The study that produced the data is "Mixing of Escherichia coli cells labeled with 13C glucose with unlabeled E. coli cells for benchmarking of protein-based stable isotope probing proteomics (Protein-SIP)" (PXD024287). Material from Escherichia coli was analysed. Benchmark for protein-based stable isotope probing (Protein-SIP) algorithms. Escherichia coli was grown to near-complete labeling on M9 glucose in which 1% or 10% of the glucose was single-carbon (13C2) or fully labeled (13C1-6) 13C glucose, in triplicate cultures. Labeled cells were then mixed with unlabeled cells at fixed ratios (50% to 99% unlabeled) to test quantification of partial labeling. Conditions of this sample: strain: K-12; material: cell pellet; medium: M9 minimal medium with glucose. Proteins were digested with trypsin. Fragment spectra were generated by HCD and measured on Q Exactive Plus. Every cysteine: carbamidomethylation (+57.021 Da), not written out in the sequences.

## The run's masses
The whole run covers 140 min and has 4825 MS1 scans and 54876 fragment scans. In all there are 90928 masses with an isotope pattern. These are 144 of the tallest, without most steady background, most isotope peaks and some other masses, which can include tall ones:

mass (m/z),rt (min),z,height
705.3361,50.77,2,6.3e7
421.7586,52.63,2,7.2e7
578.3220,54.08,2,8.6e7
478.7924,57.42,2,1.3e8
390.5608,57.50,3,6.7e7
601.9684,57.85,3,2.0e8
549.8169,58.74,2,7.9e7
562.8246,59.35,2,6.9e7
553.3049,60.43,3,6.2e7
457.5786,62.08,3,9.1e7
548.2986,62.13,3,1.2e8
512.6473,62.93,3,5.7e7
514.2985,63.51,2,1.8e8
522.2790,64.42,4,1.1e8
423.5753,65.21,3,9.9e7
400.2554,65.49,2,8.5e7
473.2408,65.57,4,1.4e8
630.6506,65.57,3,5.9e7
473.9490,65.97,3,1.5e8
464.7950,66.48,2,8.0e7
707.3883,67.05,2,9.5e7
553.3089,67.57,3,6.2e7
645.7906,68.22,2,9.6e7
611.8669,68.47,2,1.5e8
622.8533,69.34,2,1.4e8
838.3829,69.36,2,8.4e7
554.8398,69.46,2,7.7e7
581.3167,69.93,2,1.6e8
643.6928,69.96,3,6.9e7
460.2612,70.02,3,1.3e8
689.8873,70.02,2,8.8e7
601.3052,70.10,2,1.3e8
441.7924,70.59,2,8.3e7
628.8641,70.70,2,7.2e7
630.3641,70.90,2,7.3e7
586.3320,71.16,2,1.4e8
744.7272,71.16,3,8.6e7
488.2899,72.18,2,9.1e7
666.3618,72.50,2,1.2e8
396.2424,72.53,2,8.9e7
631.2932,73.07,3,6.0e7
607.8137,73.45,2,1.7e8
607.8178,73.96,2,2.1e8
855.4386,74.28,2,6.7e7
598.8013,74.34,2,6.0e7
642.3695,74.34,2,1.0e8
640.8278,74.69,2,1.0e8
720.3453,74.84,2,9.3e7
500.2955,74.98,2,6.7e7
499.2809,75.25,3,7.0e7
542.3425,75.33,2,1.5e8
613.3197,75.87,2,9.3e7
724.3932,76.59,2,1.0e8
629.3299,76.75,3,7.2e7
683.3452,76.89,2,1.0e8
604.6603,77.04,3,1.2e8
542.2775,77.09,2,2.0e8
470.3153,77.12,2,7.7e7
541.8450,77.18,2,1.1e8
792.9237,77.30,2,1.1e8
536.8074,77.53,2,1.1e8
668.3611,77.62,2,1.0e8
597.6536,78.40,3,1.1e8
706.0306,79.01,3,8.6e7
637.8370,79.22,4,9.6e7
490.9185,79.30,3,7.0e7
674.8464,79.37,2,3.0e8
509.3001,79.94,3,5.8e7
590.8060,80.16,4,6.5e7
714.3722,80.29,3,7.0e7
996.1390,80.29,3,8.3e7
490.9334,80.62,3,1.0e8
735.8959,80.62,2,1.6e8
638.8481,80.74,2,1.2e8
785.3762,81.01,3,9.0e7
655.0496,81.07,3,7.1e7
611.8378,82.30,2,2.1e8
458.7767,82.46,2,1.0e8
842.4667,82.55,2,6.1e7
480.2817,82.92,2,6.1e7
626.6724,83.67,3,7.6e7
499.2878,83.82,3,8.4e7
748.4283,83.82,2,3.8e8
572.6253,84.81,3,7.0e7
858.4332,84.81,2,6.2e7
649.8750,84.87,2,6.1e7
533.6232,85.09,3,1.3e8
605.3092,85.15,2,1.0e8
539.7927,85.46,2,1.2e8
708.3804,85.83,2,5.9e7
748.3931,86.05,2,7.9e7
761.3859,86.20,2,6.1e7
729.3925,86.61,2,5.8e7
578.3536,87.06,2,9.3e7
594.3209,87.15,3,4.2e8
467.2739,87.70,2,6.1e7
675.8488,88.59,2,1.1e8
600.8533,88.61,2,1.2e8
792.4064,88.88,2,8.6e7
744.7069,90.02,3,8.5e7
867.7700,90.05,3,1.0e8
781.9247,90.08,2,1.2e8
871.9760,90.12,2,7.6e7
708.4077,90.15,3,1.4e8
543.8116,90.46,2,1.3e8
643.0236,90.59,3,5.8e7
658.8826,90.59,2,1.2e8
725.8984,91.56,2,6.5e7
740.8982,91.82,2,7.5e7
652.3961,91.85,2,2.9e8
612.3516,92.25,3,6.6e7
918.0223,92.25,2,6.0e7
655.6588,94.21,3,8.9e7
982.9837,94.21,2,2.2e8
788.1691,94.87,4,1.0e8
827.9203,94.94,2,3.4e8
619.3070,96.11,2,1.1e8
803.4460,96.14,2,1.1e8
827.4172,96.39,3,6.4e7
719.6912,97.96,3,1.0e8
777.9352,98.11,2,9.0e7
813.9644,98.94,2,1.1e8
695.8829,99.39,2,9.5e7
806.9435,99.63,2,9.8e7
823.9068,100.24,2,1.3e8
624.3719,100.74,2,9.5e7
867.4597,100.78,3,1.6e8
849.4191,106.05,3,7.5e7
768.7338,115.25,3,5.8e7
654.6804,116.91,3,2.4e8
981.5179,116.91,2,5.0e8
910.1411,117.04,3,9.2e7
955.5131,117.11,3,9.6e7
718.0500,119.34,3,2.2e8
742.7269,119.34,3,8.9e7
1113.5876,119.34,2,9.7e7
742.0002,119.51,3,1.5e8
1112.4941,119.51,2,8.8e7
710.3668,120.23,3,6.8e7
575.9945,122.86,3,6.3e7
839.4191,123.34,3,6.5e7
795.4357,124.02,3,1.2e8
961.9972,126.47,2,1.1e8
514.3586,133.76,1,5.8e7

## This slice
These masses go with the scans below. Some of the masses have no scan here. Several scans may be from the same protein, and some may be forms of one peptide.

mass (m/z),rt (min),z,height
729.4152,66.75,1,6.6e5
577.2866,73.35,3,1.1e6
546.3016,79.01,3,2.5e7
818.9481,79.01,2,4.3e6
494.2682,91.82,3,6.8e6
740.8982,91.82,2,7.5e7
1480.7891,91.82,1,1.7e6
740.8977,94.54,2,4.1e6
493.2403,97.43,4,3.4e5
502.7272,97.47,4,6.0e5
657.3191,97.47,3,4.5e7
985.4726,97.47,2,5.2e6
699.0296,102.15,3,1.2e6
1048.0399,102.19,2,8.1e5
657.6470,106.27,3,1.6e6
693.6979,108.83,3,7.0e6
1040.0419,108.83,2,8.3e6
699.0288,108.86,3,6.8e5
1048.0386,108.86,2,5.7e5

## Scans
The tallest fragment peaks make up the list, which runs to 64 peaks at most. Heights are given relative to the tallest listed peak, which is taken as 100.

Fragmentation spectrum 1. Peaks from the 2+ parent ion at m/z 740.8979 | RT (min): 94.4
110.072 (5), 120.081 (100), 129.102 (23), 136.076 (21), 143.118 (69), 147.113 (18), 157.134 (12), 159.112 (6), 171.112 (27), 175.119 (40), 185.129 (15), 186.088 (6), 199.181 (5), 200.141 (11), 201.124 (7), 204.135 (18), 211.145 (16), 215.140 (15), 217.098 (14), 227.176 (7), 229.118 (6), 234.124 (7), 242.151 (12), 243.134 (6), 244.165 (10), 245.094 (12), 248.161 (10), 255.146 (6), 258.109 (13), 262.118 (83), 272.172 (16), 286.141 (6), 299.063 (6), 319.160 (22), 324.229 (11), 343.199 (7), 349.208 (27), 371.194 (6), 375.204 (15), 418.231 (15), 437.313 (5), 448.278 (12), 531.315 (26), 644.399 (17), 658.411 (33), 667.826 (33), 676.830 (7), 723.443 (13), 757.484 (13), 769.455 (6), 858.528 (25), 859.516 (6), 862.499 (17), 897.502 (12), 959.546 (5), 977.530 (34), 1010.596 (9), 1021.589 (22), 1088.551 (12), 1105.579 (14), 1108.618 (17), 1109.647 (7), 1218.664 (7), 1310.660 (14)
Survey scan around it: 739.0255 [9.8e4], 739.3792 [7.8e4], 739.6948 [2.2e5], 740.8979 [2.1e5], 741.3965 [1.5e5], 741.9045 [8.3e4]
Best candidate: GLDSSYTLILVDGK - 0.99
From: Colicin I receptor (cirA, P17315)
Annotation:
147.11 → y_1
204.14 → y_2
319.16 → y_3
418.23 → y_4
531.32 → y_5
644.40 → y_6
757.48 → y_7
858.53 → y_8
1021.59 → y_9
1108.62 → y_10
171.11 → b_2
286.14 → b_3
129.10 → y_1-H2O
143.12 → a_2
136.08 → Y immonium
Probably co-isolated: FNLQDGFPLVTTK (2+, m/z 740.40): y_2 248.16, b_2 262.12, y_3 349.21, b_3 375.20, y_4 448.28, y_6 658.41, y_8 862.50, y_9 977.53

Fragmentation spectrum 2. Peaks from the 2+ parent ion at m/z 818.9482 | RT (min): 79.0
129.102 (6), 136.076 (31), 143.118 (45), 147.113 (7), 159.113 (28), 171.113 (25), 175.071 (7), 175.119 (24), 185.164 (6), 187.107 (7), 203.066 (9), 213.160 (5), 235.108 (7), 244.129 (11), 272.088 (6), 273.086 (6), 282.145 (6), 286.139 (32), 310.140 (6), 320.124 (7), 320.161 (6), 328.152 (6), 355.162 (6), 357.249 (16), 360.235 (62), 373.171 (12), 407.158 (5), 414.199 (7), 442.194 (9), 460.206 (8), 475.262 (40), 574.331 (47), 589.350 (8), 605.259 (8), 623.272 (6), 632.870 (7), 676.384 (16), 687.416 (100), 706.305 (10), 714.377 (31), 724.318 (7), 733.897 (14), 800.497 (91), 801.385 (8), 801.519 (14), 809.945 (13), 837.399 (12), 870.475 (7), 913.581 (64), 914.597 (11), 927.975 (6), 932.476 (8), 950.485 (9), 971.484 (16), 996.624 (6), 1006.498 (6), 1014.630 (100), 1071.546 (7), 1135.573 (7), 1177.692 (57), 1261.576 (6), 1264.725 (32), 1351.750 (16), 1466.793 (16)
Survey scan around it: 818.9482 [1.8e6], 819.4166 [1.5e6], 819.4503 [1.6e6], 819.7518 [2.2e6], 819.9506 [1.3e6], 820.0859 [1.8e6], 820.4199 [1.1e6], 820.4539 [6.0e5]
Relative to scan 1, this peptide measures about 156.10 Da heavier. Shared peaks include scan 1's b_2 and b_3. Moved by the same mass: scan 1's y_2 to 360.24 (y_3 here), y_3 to 475.26 (y_4 here), y_4 to 574.33 (y_5 here), y_5 to 687.42 (y_6 here), y_6 to 800.50 (y_7 here).
Best candidate: GLDSSYTLILVDGKR - 0.99
From: Colicin I receptor (cirA, P17315)
Annotation:
175.12 → y_1
360.24 → y_3
475.26 → y_4
574.33 → y_5
687.42 → y_6
800.50 → y_7
913.58 → y_8
1014.63 → y_9
1177.69 → y_10
589.35 → y_10 2+
1264.73 → y_11
632.87 → y_11 2+
1351.75 → y_12
676.38 → y_12 2+
1466.79 → y_13
733.90 → y_13 2+
171.11 → b_2
286.14 → b_3
373.17 → b_4
460.21 → b_5
623.27 → b_6
724.32 → b_7
837.40 → b_8
950.49 → b_9
996.62 → y_9-H2O
355.16 → b_4-H2O
442.19 → b_5-H2O
605.26 → b_6-H2O
706.31 → b_7-H2O
932.48 → b_9-H2O
143.12 → a_2
809.95 → precursor-H2O 2+
175.07 → internal-SS
185.16 → internal-LV-CO
203.07 → internal-DS
213.16 → internal-LV
136.08 → Y immonium

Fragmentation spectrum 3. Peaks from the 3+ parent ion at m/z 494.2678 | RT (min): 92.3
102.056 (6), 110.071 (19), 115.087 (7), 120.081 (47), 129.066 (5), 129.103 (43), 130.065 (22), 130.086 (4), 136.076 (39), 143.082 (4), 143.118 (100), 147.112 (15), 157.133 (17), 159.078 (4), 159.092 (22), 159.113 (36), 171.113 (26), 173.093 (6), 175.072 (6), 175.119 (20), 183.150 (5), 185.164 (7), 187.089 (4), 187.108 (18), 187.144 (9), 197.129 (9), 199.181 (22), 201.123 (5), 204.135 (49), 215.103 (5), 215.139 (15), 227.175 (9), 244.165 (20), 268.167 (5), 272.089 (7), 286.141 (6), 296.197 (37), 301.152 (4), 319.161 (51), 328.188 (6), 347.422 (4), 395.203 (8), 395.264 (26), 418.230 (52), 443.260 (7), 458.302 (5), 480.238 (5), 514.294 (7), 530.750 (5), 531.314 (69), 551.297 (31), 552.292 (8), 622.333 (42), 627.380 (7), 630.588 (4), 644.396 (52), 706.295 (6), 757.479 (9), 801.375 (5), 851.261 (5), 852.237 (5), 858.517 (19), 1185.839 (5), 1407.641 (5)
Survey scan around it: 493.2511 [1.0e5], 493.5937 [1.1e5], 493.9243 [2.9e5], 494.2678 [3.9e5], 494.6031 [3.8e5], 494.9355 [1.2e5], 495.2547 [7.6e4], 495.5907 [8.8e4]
The same neutral mass as scan 1, at another charge, but 2 min earlier. Shared peaks include that scan's y_1, y_2, y_3, y_4, y_5, y_6, y_7 and y_8.
Best candidate: GLDSSYTLILVDGK - 0.99
From: Colicin I receptor (cirA, P17315)
Annotation:
147.11 → y_1
204.14 → y_2
319.16 → y_3
418.23 → y_4
531.31 → y_5
644.40 → y_6
757.48 → y_7
858.52 → y_8
171.11 → b_2
286.14 → b_3
129.10 → y_1-H2O
130.09 → y_1-NH3
187.11 → y_2-NH3
301.15 → y_3-H2O
514.29 → y_5-NH3
706.30 → b_7-H2O
143.12 → a_2
175.07 → internal-SS
187.14 → internal-TL-CO
197.13 → internal-TL-H2O
199.18 → internal-LI-CO
215.10 → internal-VD
215.14 → internal-TL
227.18 → internal-LI
328.19 → internal-LVD
136.08 → Y immonium

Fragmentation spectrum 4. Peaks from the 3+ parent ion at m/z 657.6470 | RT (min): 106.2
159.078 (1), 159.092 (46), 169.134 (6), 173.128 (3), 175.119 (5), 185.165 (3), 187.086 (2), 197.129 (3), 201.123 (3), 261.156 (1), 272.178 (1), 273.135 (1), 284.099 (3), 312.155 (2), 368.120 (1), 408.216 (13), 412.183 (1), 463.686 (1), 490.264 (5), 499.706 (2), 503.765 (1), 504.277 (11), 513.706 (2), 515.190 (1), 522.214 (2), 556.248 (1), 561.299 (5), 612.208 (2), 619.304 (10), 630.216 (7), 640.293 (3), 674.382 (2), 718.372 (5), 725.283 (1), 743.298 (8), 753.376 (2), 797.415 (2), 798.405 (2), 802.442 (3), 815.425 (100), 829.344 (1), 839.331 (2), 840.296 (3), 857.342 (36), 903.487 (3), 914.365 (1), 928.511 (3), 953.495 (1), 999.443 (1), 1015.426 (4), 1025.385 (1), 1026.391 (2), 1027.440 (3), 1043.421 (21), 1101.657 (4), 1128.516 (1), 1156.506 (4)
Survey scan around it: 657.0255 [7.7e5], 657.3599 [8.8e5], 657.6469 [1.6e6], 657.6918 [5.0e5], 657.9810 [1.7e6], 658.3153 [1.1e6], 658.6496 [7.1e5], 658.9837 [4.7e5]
Best candidate: HN(deam)DFDLNWIPVDSIER - 0.95
From: Colicin I receptor (cirA, P17315)
Annotation:
175.12 → y_1
504.28 → y_4
619.30 → y_5
718.37 → y_6
815.43 → y_7
408.22 → y_7 2+
928.51 → y_8
368.12 → b_3
515.19 → b_4
630.22 → b_5
743.30 → b_6
857.34 → b_7
1043.42 → b_8
522.21 → b_8 2+
1156.51 → b_9
797.42 → y_7-H2O
798.41 → y_7-NH3
612.21 → b_5-H2O
725.28 → b_6-H2O
839.33 → b_7-H2O
1026.39 → b_8-NH3
829.34 → a_7
1015.43 → a_8
1128.52 → a_9
169.13 → internal-PV-CO
173.13 → internal-SI-CO
197.13 → internal-PV
201.12 → internal-SI
312.16 → internal-PVD
159.09 → W immonium

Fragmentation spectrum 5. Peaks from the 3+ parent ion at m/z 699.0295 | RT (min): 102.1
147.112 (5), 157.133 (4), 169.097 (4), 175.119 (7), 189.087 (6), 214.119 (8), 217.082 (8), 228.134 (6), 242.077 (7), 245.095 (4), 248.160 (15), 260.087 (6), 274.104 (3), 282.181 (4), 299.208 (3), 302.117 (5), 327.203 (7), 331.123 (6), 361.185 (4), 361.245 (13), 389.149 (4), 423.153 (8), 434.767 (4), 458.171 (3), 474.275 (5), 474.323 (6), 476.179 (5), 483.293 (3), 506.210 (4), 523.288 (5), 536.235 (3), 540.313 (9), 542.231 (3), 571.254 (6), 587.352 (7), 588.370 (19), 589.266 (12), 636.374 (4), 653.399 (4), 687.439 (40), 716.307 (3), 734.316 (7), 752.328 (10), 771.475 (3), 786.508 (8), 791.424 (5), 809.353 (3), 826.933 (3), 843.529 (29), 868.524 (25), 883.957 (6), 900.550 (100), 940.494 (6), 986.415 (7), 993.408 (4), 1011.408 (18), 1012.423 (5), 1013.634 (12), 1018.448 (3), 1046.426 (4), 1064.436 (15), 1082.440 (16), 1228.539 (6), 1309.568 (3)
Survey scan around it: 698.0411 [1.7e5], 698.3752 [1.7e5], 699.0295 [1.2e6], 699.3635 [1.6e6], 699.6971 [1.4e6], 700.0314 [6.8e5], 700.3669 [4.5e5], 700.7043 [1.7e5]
Best candidate: GPM(ox)SSLYGSDALGGVVNIITK - 0.99
From: Colicin I receptor (cirA, P17315)
Annotation:
147.11 → y_1
248.16 → y_2
361.25 → y_3
474.32 → y_4
588.37 → y_5
687.44 → y_6
786.51 → y_7
843.53 → y_8
900.55 → y_9
1013.63 → y_10
302.12 → b_3
389.15 → b_4
476.18 → b_5
589.27 → b_6
752.33 → b_7
809.35 → b_8
1011.41 → b_10
1082.44 → b_11
1309.57 → b_14
458.17 → b_5-H2O
571.25 → b_6-H2O
734.32 → b_7-H2O
993.41 → b_10-H2O
1018.45 → b_11-CH4SO
1064.44 → b_11-H2O
214.12 → internal-VN
228.13 → internal-NI
242.08 → internal-GSD-H2O
245.10 → internal-PM(ox)
260.09 → internal-GSD
274.10 → internal-SDA
327.20 → internal-VNI
331.12 → internal-GSDA
423.15 → internal-YGSD

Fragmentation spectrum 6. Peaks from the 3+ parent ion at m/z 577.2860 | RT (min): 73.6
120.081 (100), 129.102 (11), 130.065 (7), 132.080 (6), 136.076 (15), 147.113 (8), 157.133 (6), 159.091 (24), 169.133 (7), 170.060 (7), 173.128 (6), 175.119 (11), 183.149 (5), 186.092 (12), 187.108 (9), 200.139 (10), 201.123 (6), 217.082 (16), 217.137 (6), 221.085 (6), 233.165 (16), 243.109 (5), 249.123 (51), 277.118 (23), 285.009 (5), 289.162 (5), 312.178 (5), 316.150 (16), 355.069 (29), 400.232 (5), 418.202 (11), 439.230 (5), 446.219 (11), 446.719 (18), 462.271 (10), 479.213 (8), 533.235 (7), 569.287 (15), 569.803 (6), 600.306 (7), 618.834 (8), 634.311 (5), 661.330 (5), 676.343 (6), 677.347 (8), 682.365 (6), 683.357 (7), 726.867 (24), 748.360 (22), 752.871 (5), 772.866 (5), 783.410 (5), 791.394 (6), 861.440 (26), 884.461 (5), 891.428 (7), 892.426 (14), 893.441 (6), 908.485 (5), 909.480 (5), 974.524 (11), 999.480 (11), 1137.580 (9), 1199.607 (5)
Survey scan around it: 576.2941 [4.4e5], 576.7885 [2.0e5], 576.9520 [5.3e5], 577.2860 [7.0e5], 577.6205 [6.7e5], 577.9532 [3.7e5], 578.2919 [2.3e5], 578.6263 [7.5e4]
Best candidate: WSGTVTVDTTIQEHR - 0.90
From: Colicin I receptor (cirA, P17315)
Annotation:
175.12 → y_1
312.18 → y_2
569.29 → y_4
682.37 → y_5
783.41 → y_6
884.46 → y_7
999.48 → y_8
1199.61 → y_10
600.31 → y_10 2+
159.09 → W immonium
Probably co-isolated: FESEVYILSKDEGGR (3+, m/z 576.95): b_2 277.12, y_3 289.16, y_4 418.20, y_5 533.24, y_6 661.33, y_7 748.36, y_8 861.44, y_9 974.52

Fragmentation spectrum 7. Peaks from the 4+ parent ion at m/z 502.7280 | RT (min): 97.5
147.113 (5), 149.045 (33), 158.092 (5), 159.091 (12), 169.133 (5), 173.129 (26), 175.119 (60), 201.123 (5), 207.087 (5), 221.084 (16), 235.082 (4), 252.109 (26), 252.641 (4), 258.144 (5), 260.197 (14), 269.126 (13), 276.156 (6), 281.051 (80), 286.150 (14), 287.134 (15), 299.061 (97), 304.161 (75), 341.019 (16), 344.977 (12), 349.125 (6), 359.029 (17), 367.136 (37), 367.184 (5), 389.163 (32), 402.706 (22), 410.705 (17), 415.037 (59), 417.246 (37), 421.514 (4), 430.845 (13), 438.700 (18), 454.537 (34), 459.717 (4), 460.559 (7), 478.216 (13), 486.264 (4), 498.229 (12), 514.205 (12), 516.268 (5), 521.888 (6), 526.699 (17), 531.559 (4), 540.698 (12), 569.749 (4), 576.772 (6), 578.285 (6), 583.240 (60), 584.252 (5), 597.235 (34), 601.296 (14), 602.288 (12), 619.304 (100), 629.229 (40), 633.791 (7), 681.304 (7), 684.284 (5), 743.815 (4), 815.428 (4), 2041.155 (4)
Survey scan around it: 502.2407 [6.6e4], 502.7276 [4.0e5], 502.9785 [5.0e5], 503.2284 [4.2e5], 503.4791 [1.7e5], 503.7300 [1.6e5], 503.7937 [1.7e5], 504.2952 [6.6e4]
Best candidate: no confident match

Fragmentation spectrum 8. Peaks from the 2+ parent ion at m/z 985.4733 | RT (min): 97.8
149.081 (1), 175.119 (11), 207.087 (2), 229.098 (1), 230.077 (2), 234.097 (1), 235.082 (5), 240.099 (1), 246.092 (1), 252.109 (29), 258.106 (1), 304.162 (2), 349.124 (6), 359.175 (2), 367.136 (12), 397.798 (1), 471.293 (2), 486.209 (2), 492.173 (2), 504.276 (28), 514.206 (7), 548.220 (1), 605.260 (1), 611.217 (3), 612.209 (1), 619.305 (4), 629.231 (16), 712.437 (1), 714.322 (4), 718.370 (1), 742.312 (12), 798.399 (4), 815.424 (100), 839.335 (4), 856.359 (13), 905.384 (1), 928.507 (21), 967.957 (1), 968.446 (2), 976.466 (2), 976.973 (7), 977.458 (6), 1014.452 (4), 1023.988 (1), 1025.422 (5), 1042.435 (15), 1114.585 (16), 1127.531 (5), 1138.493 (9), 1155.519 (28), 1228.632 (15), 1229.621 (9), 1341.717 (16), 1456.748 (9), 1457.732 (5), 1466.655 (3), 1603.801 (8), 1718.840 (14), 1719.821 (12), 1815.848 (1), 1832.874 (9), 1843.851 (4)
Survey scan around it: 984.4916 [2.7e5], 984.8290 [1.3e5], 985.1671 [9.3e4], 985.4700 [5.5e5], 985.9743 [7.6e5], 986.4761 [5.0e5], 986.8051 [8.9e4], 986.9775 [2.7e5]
Against scan 4, this peptide measures about 0.99 Da lighter. Shared peaks include that scan's y_1, y_4, y_5, y_6, y_7 and y_8. Shifted by that mass: scan 4's b_3 to 367.14, b_4 to 514.21, b_5 to 629.23, b_6 to 742.31, b_7 to 856.36.
Best candidate: HNDFDLNWIPVDSIER - 0.99
From: Colicin I receptor (cirA, P17315)
Annotation:
175.12 → y_1
304.16 → y_2
504.28 → y_4
619.31 → y_5
718.37 → y_6
815.42 → y_7
928.51 → y_8
1114.59 → y_9
1228.63 → y_10
1341.72 → y_11
1456.75 → y_12
1603.80 → y_13
1718.84 → y_14
1832.87 → y_15
252.11 → b_2
367.14 → b_3
514.21 → b_4
629.23 → b_5
742.31 → b_6
856.36 → b_7
1042.44 → b_8
1155.52 → b_9
1466.66 → b_12
798.40 → y_7-NH3
1815.85 → y_15-NH3
234.10 → b_2-H2O
235.08 → b_2-NH3
349.12 → b_3-H2O
611.22 → b_5-H2O
612.21 → b_5-NH3
839.34 → b_7-NH3
1025.42 → b_8-NH3
1138.49 → b_9-NH3
486.21 → a_4
714.32 → a_6
1127.53 → a_9
976.47 → precursor-H2O 2+
230.08 → internal-ND
492.17 → internal-NDFD

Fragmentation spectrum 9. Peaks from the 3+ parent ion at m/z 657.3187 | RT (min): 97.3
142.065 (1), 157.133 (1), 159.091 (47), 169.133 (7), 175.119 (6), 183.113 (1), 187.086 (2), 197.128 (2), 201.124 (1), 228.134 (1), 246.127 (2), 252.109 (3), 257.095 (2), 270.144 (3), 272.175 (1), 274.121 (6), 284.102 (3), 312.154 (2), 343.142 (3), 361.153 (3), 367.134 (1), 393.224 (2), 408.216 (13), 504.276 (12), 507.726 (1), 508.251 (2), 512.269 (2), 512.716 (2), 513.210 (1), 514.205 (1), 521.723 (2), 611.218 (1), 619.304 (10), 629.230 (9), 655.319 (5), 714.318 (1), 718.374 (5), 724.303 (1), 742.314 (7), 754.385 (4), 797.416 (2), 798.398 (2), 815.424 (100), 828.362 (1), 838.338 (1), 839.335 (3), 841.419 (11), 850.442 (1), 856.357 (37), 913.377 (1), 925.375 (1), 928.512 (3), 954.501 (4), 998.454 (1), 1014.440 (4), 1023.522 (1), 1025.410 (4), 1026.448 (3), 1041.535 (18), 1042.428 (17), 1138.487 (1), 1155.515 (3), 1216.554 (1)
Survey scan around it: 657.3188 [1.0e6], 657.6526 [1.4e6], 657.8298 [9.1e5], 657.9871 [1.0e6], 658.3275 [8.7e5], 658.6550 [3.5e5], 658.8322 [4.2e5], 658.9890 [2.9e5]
The same neutral mass as scan 8, in a different charge state and at about the same time. Shared peaks include scan 8's b_8, b_9, y_1, y_4, y_5, y_6, y_7 and y_8.
Best candidate: HNDFDLNWIPVDSIER - 0.99
From: Colicin I receptor (cirA, P17315)
Annotation:
175.12 → y_1
504.28 → y_4
619.30 → y_5
718.37 → y_6
815.42 → y_7
408.22 → y_7 2+
928.51 → y_8
252.11 → b_2
367.13 → b_3
514.21 → b_4
629.23 → b_5
742.31 → b_6
856.36 → b_7
1042.43 → b_8
521.72 → b_8 2+
1155.52 → b_9
797.42 → y_7-H2O
798.40 → y_7-NH3
611.22 → b_5-H2O
724.30 → b_6-H2O
838.34 → b_7-H2O
839.34 → b_7-NH3
1025.41 → b_8-NH3
512.72 → b_8-H2O 2+
513.21 → b_8-NH3 2+
1138.49 → b_9-NH3
714.32 → a_6
828.36 → a_7
1014.44 → a_8
169.13 → internal-PV-CO
183.11 → internal-SI-H2O
197.13 → internal-PV
201.12 → internal-SI
228.13 → internal-LN
312.15 → internal-PVD
512.27 → internal-PVDSI
159.09 → W immonium
Probably co-isolated: LCSLSVFDAFR (2+, m/z 657.83): b_2 274.12, b_3 361.15, y_3 393.22, y_4 508.25, y_5 655.32, y_6 754.39, y_7 841.42, y_8 954.50, y_9 1041.54

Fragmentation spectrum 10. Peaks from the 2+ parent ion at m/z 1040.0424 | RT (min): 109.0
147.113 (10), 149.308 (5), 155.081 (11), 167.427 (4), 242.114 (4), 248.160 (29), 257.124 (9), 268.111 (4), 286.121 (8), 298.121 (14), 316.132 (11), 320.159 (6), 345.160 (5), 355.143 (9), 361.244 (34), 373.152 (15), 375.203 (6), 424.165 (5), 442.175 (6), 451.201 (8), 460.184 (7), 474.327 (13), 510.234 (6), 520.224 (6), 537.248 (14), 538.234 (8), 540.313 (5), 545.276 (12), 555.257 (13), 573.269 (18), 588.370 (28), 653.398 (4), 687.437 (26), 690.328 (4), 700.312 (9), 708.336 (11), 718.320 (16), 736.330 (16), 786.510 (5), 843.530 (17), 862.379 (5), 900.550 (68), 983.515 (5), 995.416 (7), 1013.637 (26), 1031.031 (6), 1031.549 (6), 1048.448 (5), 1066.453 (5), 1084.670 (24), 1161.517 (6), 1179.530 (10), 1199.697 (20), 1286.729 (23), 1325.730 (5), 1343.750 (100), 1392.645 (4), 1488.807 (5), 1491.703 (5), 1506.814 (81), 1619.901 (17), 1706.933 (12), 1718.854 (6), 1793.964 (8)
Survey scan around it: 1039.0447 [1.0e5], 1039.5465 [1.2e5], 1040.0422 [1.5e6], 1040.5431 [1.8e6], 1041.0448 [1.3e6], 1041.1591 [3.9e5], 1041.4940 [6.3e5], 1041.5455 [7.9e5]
Relative to scan 5, this peptide measures about 16.00 Da lighter. Shared peaks include scan 5's y_3, y_4, y_5, y_6, y_7, y_8, y_9 and y_10. Moved by the same mass: that scan's b_3 to 286.12, b_4 to 373.15, b_5 to 460.18, b_6 to 573.27, b_7 to 736.33.
Best candidate: GPMSSLYGSDALGGVVNIITK - 0.99
From: Colicin I receptor (cirA, P17315)
Annotation:
147.11 → y_1
248.16 → y_2
361.24 → y_3
474.33 → y_4
588.37 → y_5
687.44 → y_6
786.51 → y_7
843.53 → y_8
900.55 → y_9
1013.64 → y_10
1084.67 → y_11
1199.70 → y_12
1286.73 → y_13
1343.75 → y_14
1506.81 → y_15
1619.90 → y_16
1706.93 → y_17
1793.96 → y_18
155.08 → b_2
286.12 → b_3
373.15 → b_4
460.18 → b_5
573.27 → b_6
736.33 → b_7
995.42 → b_10
1066.45 → b_11
1179.53 → b_12
1392.65 → b_15
1491.70 → b_16
1718.85 → b_18
1325.73 → y_14-H2O
1488.81 → y_15-H2O
268.11 → b_3-H2O
355.14 → b_4-H2O
442.18 → b_5-H2O
555.26 → b_6-H2O
718.32 → b_7-H2O
862.38 → b_9-H2O
1048.45 → b_11-H2O
1161.52 → b_12-H2O
345.16 → a_4
545.28 → a_6
708.34 → a_7
1031.03 → precursor-H2O 2+
298.12 → internal-PMS-H2O
316.13 → internal-PMS

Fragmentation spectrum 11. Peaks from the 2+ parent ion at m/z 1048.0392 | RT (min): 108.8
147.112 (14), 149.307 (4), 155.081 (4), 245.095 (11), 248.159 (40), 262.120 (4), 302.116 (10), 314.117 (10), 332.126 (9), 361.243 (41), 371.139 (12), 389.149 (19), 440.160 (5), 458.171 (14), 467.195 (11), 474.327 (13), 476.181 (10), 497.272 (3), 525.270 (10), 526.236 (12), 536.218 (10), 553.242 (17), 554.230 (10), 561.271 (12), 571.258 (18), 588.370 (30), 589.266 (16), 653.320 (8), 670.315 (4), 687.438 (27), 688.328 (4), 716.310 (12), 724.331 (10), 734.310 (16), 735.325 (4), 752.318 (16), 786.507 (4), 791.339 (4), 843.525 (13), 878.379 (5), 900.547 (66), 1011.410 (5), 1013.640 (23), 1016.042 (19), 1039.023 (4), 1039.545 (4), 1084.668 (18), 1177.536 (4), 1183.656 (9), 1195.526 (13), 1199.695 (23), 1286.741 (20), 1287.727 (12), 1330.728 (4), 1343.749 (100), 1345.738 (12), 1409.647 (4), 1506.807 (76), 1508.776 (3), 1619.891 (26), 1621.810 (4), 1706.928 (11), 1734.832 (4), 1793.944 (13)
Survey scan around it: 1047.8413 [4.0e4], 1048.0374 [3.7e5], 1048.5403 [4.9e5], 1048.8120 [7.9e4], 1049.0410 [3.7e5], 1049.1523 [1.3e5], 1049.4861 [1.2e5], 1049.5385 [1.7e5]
Same neutral mass as scan 5, at another charge, but 7 min later. Recurring here: that scan's y_3, y_4, y_5, y_6, y_7, y_8, y_9 and y_10.
Best candidate: GPM(ox)SSLYGSDALGGVVNIITK - 0.99
From: Colicin I receptor (cirA, P17315)
Annotation:
147.11 → y_1
248.16 → y_2
361.24 → y_3
474.33 → y_4
588.37 → y_5
687.44 → y_6
786.51 → y_7
843.53 → y_8
900.55 → y_9
1013.64 → y_10
1084.67 → y_11
1199.70 → y_12
1286.74 → y_13
1343.75 → y_14
1506.81 → y_15
1619.89 → y_16
1706.93 → y_17
1793.94 → y_18
155.08 → b_2
302.12 → b_3
389.15 → b_4
476.18 → b_5
589.27 → b_6
752.32 → b_7
1011.41 → b_10
1195.53 → b_12
1734.83 → b_18
371.14 → b_4-H2O
458.17 → b_5-H2O
571.26 → b_6-H2O
688.33 → b_7-CH4SO
734.31 → b_7-H2O
791.34 → b_8-H2O
561.27 → a_6
724.33 → a_7
1016.04 → precursor-CH4SO 2+
1039.02 → precursor-H2O 2+
245.10 → internal-PM(ox)
314.12 → internal-PM(ox)S-H2O
332.13 → internal-PM(ox)S

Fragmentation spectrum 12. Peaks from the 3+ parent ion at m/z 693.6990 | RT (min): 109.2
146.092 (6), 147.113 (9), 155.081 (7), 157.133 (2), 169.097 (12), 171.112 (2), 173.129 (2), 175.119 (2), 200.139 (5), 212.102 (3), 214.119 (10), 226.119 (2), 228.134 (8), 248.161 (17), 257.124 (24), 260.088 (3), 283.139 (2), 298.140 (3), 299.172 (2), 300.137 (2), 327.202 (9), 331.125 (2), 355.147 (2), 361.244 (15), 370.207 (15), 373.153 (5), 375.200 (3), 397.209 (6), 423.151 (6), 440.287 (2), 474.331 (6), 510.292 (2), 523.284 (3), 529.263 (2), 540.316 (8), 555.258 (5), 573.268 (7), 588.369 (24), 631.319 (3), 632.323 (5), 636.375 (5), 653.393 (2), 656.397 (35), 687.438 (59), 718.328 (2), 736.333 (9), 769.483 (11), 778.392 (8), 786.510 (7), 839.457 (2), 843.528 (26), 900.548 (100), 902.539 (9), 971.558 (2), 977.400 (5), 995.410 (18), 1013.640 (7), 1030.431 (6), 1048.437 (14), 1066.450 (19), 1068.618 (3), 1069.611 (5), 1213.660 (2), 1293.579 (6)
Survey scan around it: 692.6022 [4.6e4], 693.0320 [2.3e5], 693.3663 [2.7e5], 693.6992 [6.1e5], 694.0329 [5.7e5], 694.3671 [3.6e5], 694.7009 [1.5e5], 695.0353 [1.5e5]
The same neutral mass as scan 10, at another charge and at about the same time. Shared peaks include that scan's y_3, y_4, y_5, y_6, y_7, y_8, y_9 and y_10.
Best candidate: GPMSSLYGSDALGGVVNIITK - 0.99
From: Colicin I receptor (cirA, P17315)
Annotation:
147.11 → y_1
248.16 → y_2
361.24 → y_3
474.33 → y_4
588.37 → y_5
687.44 → y_6
786.51 → y_7
843.53 → y_8
900.55 → y_9
1013.64 → y_10
155.08 → b_2
373.15 → b_4
573.27 → b_6
736.33 → b_7
995.41 → b_10
1066.45 → b_11
1293.58 → b_14
769.48 → y_7-NH3
355.15 → b_4-H2O
555.26 → b_6-H2O
718.33 → b_7-H2O
977.40 → b_10-H2O
1048.44 → b_11-H2O
171.11 → internal-LG
200.14 → internal-NI-CO
214.12 → internal-VN
228.13 → internal-NI
260.09 → internal-GSD
299.17 → internal-ALGG
327.20 → internal-VNI
331.13 → internal-GSDA
370.21 → internal-GVVN
423.15 → internal-YGSD
440.29 → internal-VNII

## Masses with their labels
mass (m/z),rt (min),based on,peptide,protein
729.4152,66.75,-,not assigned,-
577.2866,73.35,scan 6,WSGTVTVDTTIQEHR,cirA
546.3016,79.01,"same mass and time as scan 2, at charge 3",GLDSSYTLILVDGKR,cirA
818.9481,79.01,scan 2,GLDSSYTLILVDGKR,cirA
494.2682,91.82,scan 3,GLDSSYTLILVDGK,cirA
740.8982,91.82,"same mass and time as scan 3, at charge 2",GLDSSYTLILVDGK,cirA
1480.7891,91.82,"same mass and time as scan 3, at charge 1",GLDSSYTLILVDGK,cirA
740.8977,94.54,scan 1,GLDSSYTLILVDGK,cirA
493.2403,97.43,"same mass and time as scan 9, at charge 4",HNDFDLNWIPVDSIER,cirA
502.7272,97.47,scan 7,not assigned,-
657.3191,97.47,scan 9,HNDFDLNWIPVDSIER,cirA
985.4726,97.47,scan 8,HNDFDLNWIPVDSIER,cirA
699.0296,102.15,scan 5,GPM(ox)SSLYGSDALGGVVNIITK,cirA
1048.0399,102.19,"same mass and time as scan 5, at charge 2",GPM(ox)SSLYGSDALGGVVNIITK,cirA
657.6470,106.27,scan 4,HN(deam)DFDLNWIPVDSIER,cirA
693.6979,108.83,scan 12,GPMSSLYGSDALGGVVNIITK,cirA
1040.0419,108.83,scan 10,GPMSSLYGSDALGGVVNIITK,cirA
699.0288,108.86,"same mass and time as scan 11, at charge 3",GPM(ox)SSLYGSDALGGVVNIITK,cirA
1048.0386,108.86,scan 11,GPM(ox)SSLYGSDALGGVVNIITK,cirA

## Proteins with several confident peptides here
- Scans 1, 2, 3, 4, 5, 6, 8, 9, 10, 11 and 12: 5 peptides of Colicin I receptor (cirA, P17315). These scans cover residues 93-107, 117-132, 138-158 and 164-178 of its 663 residues.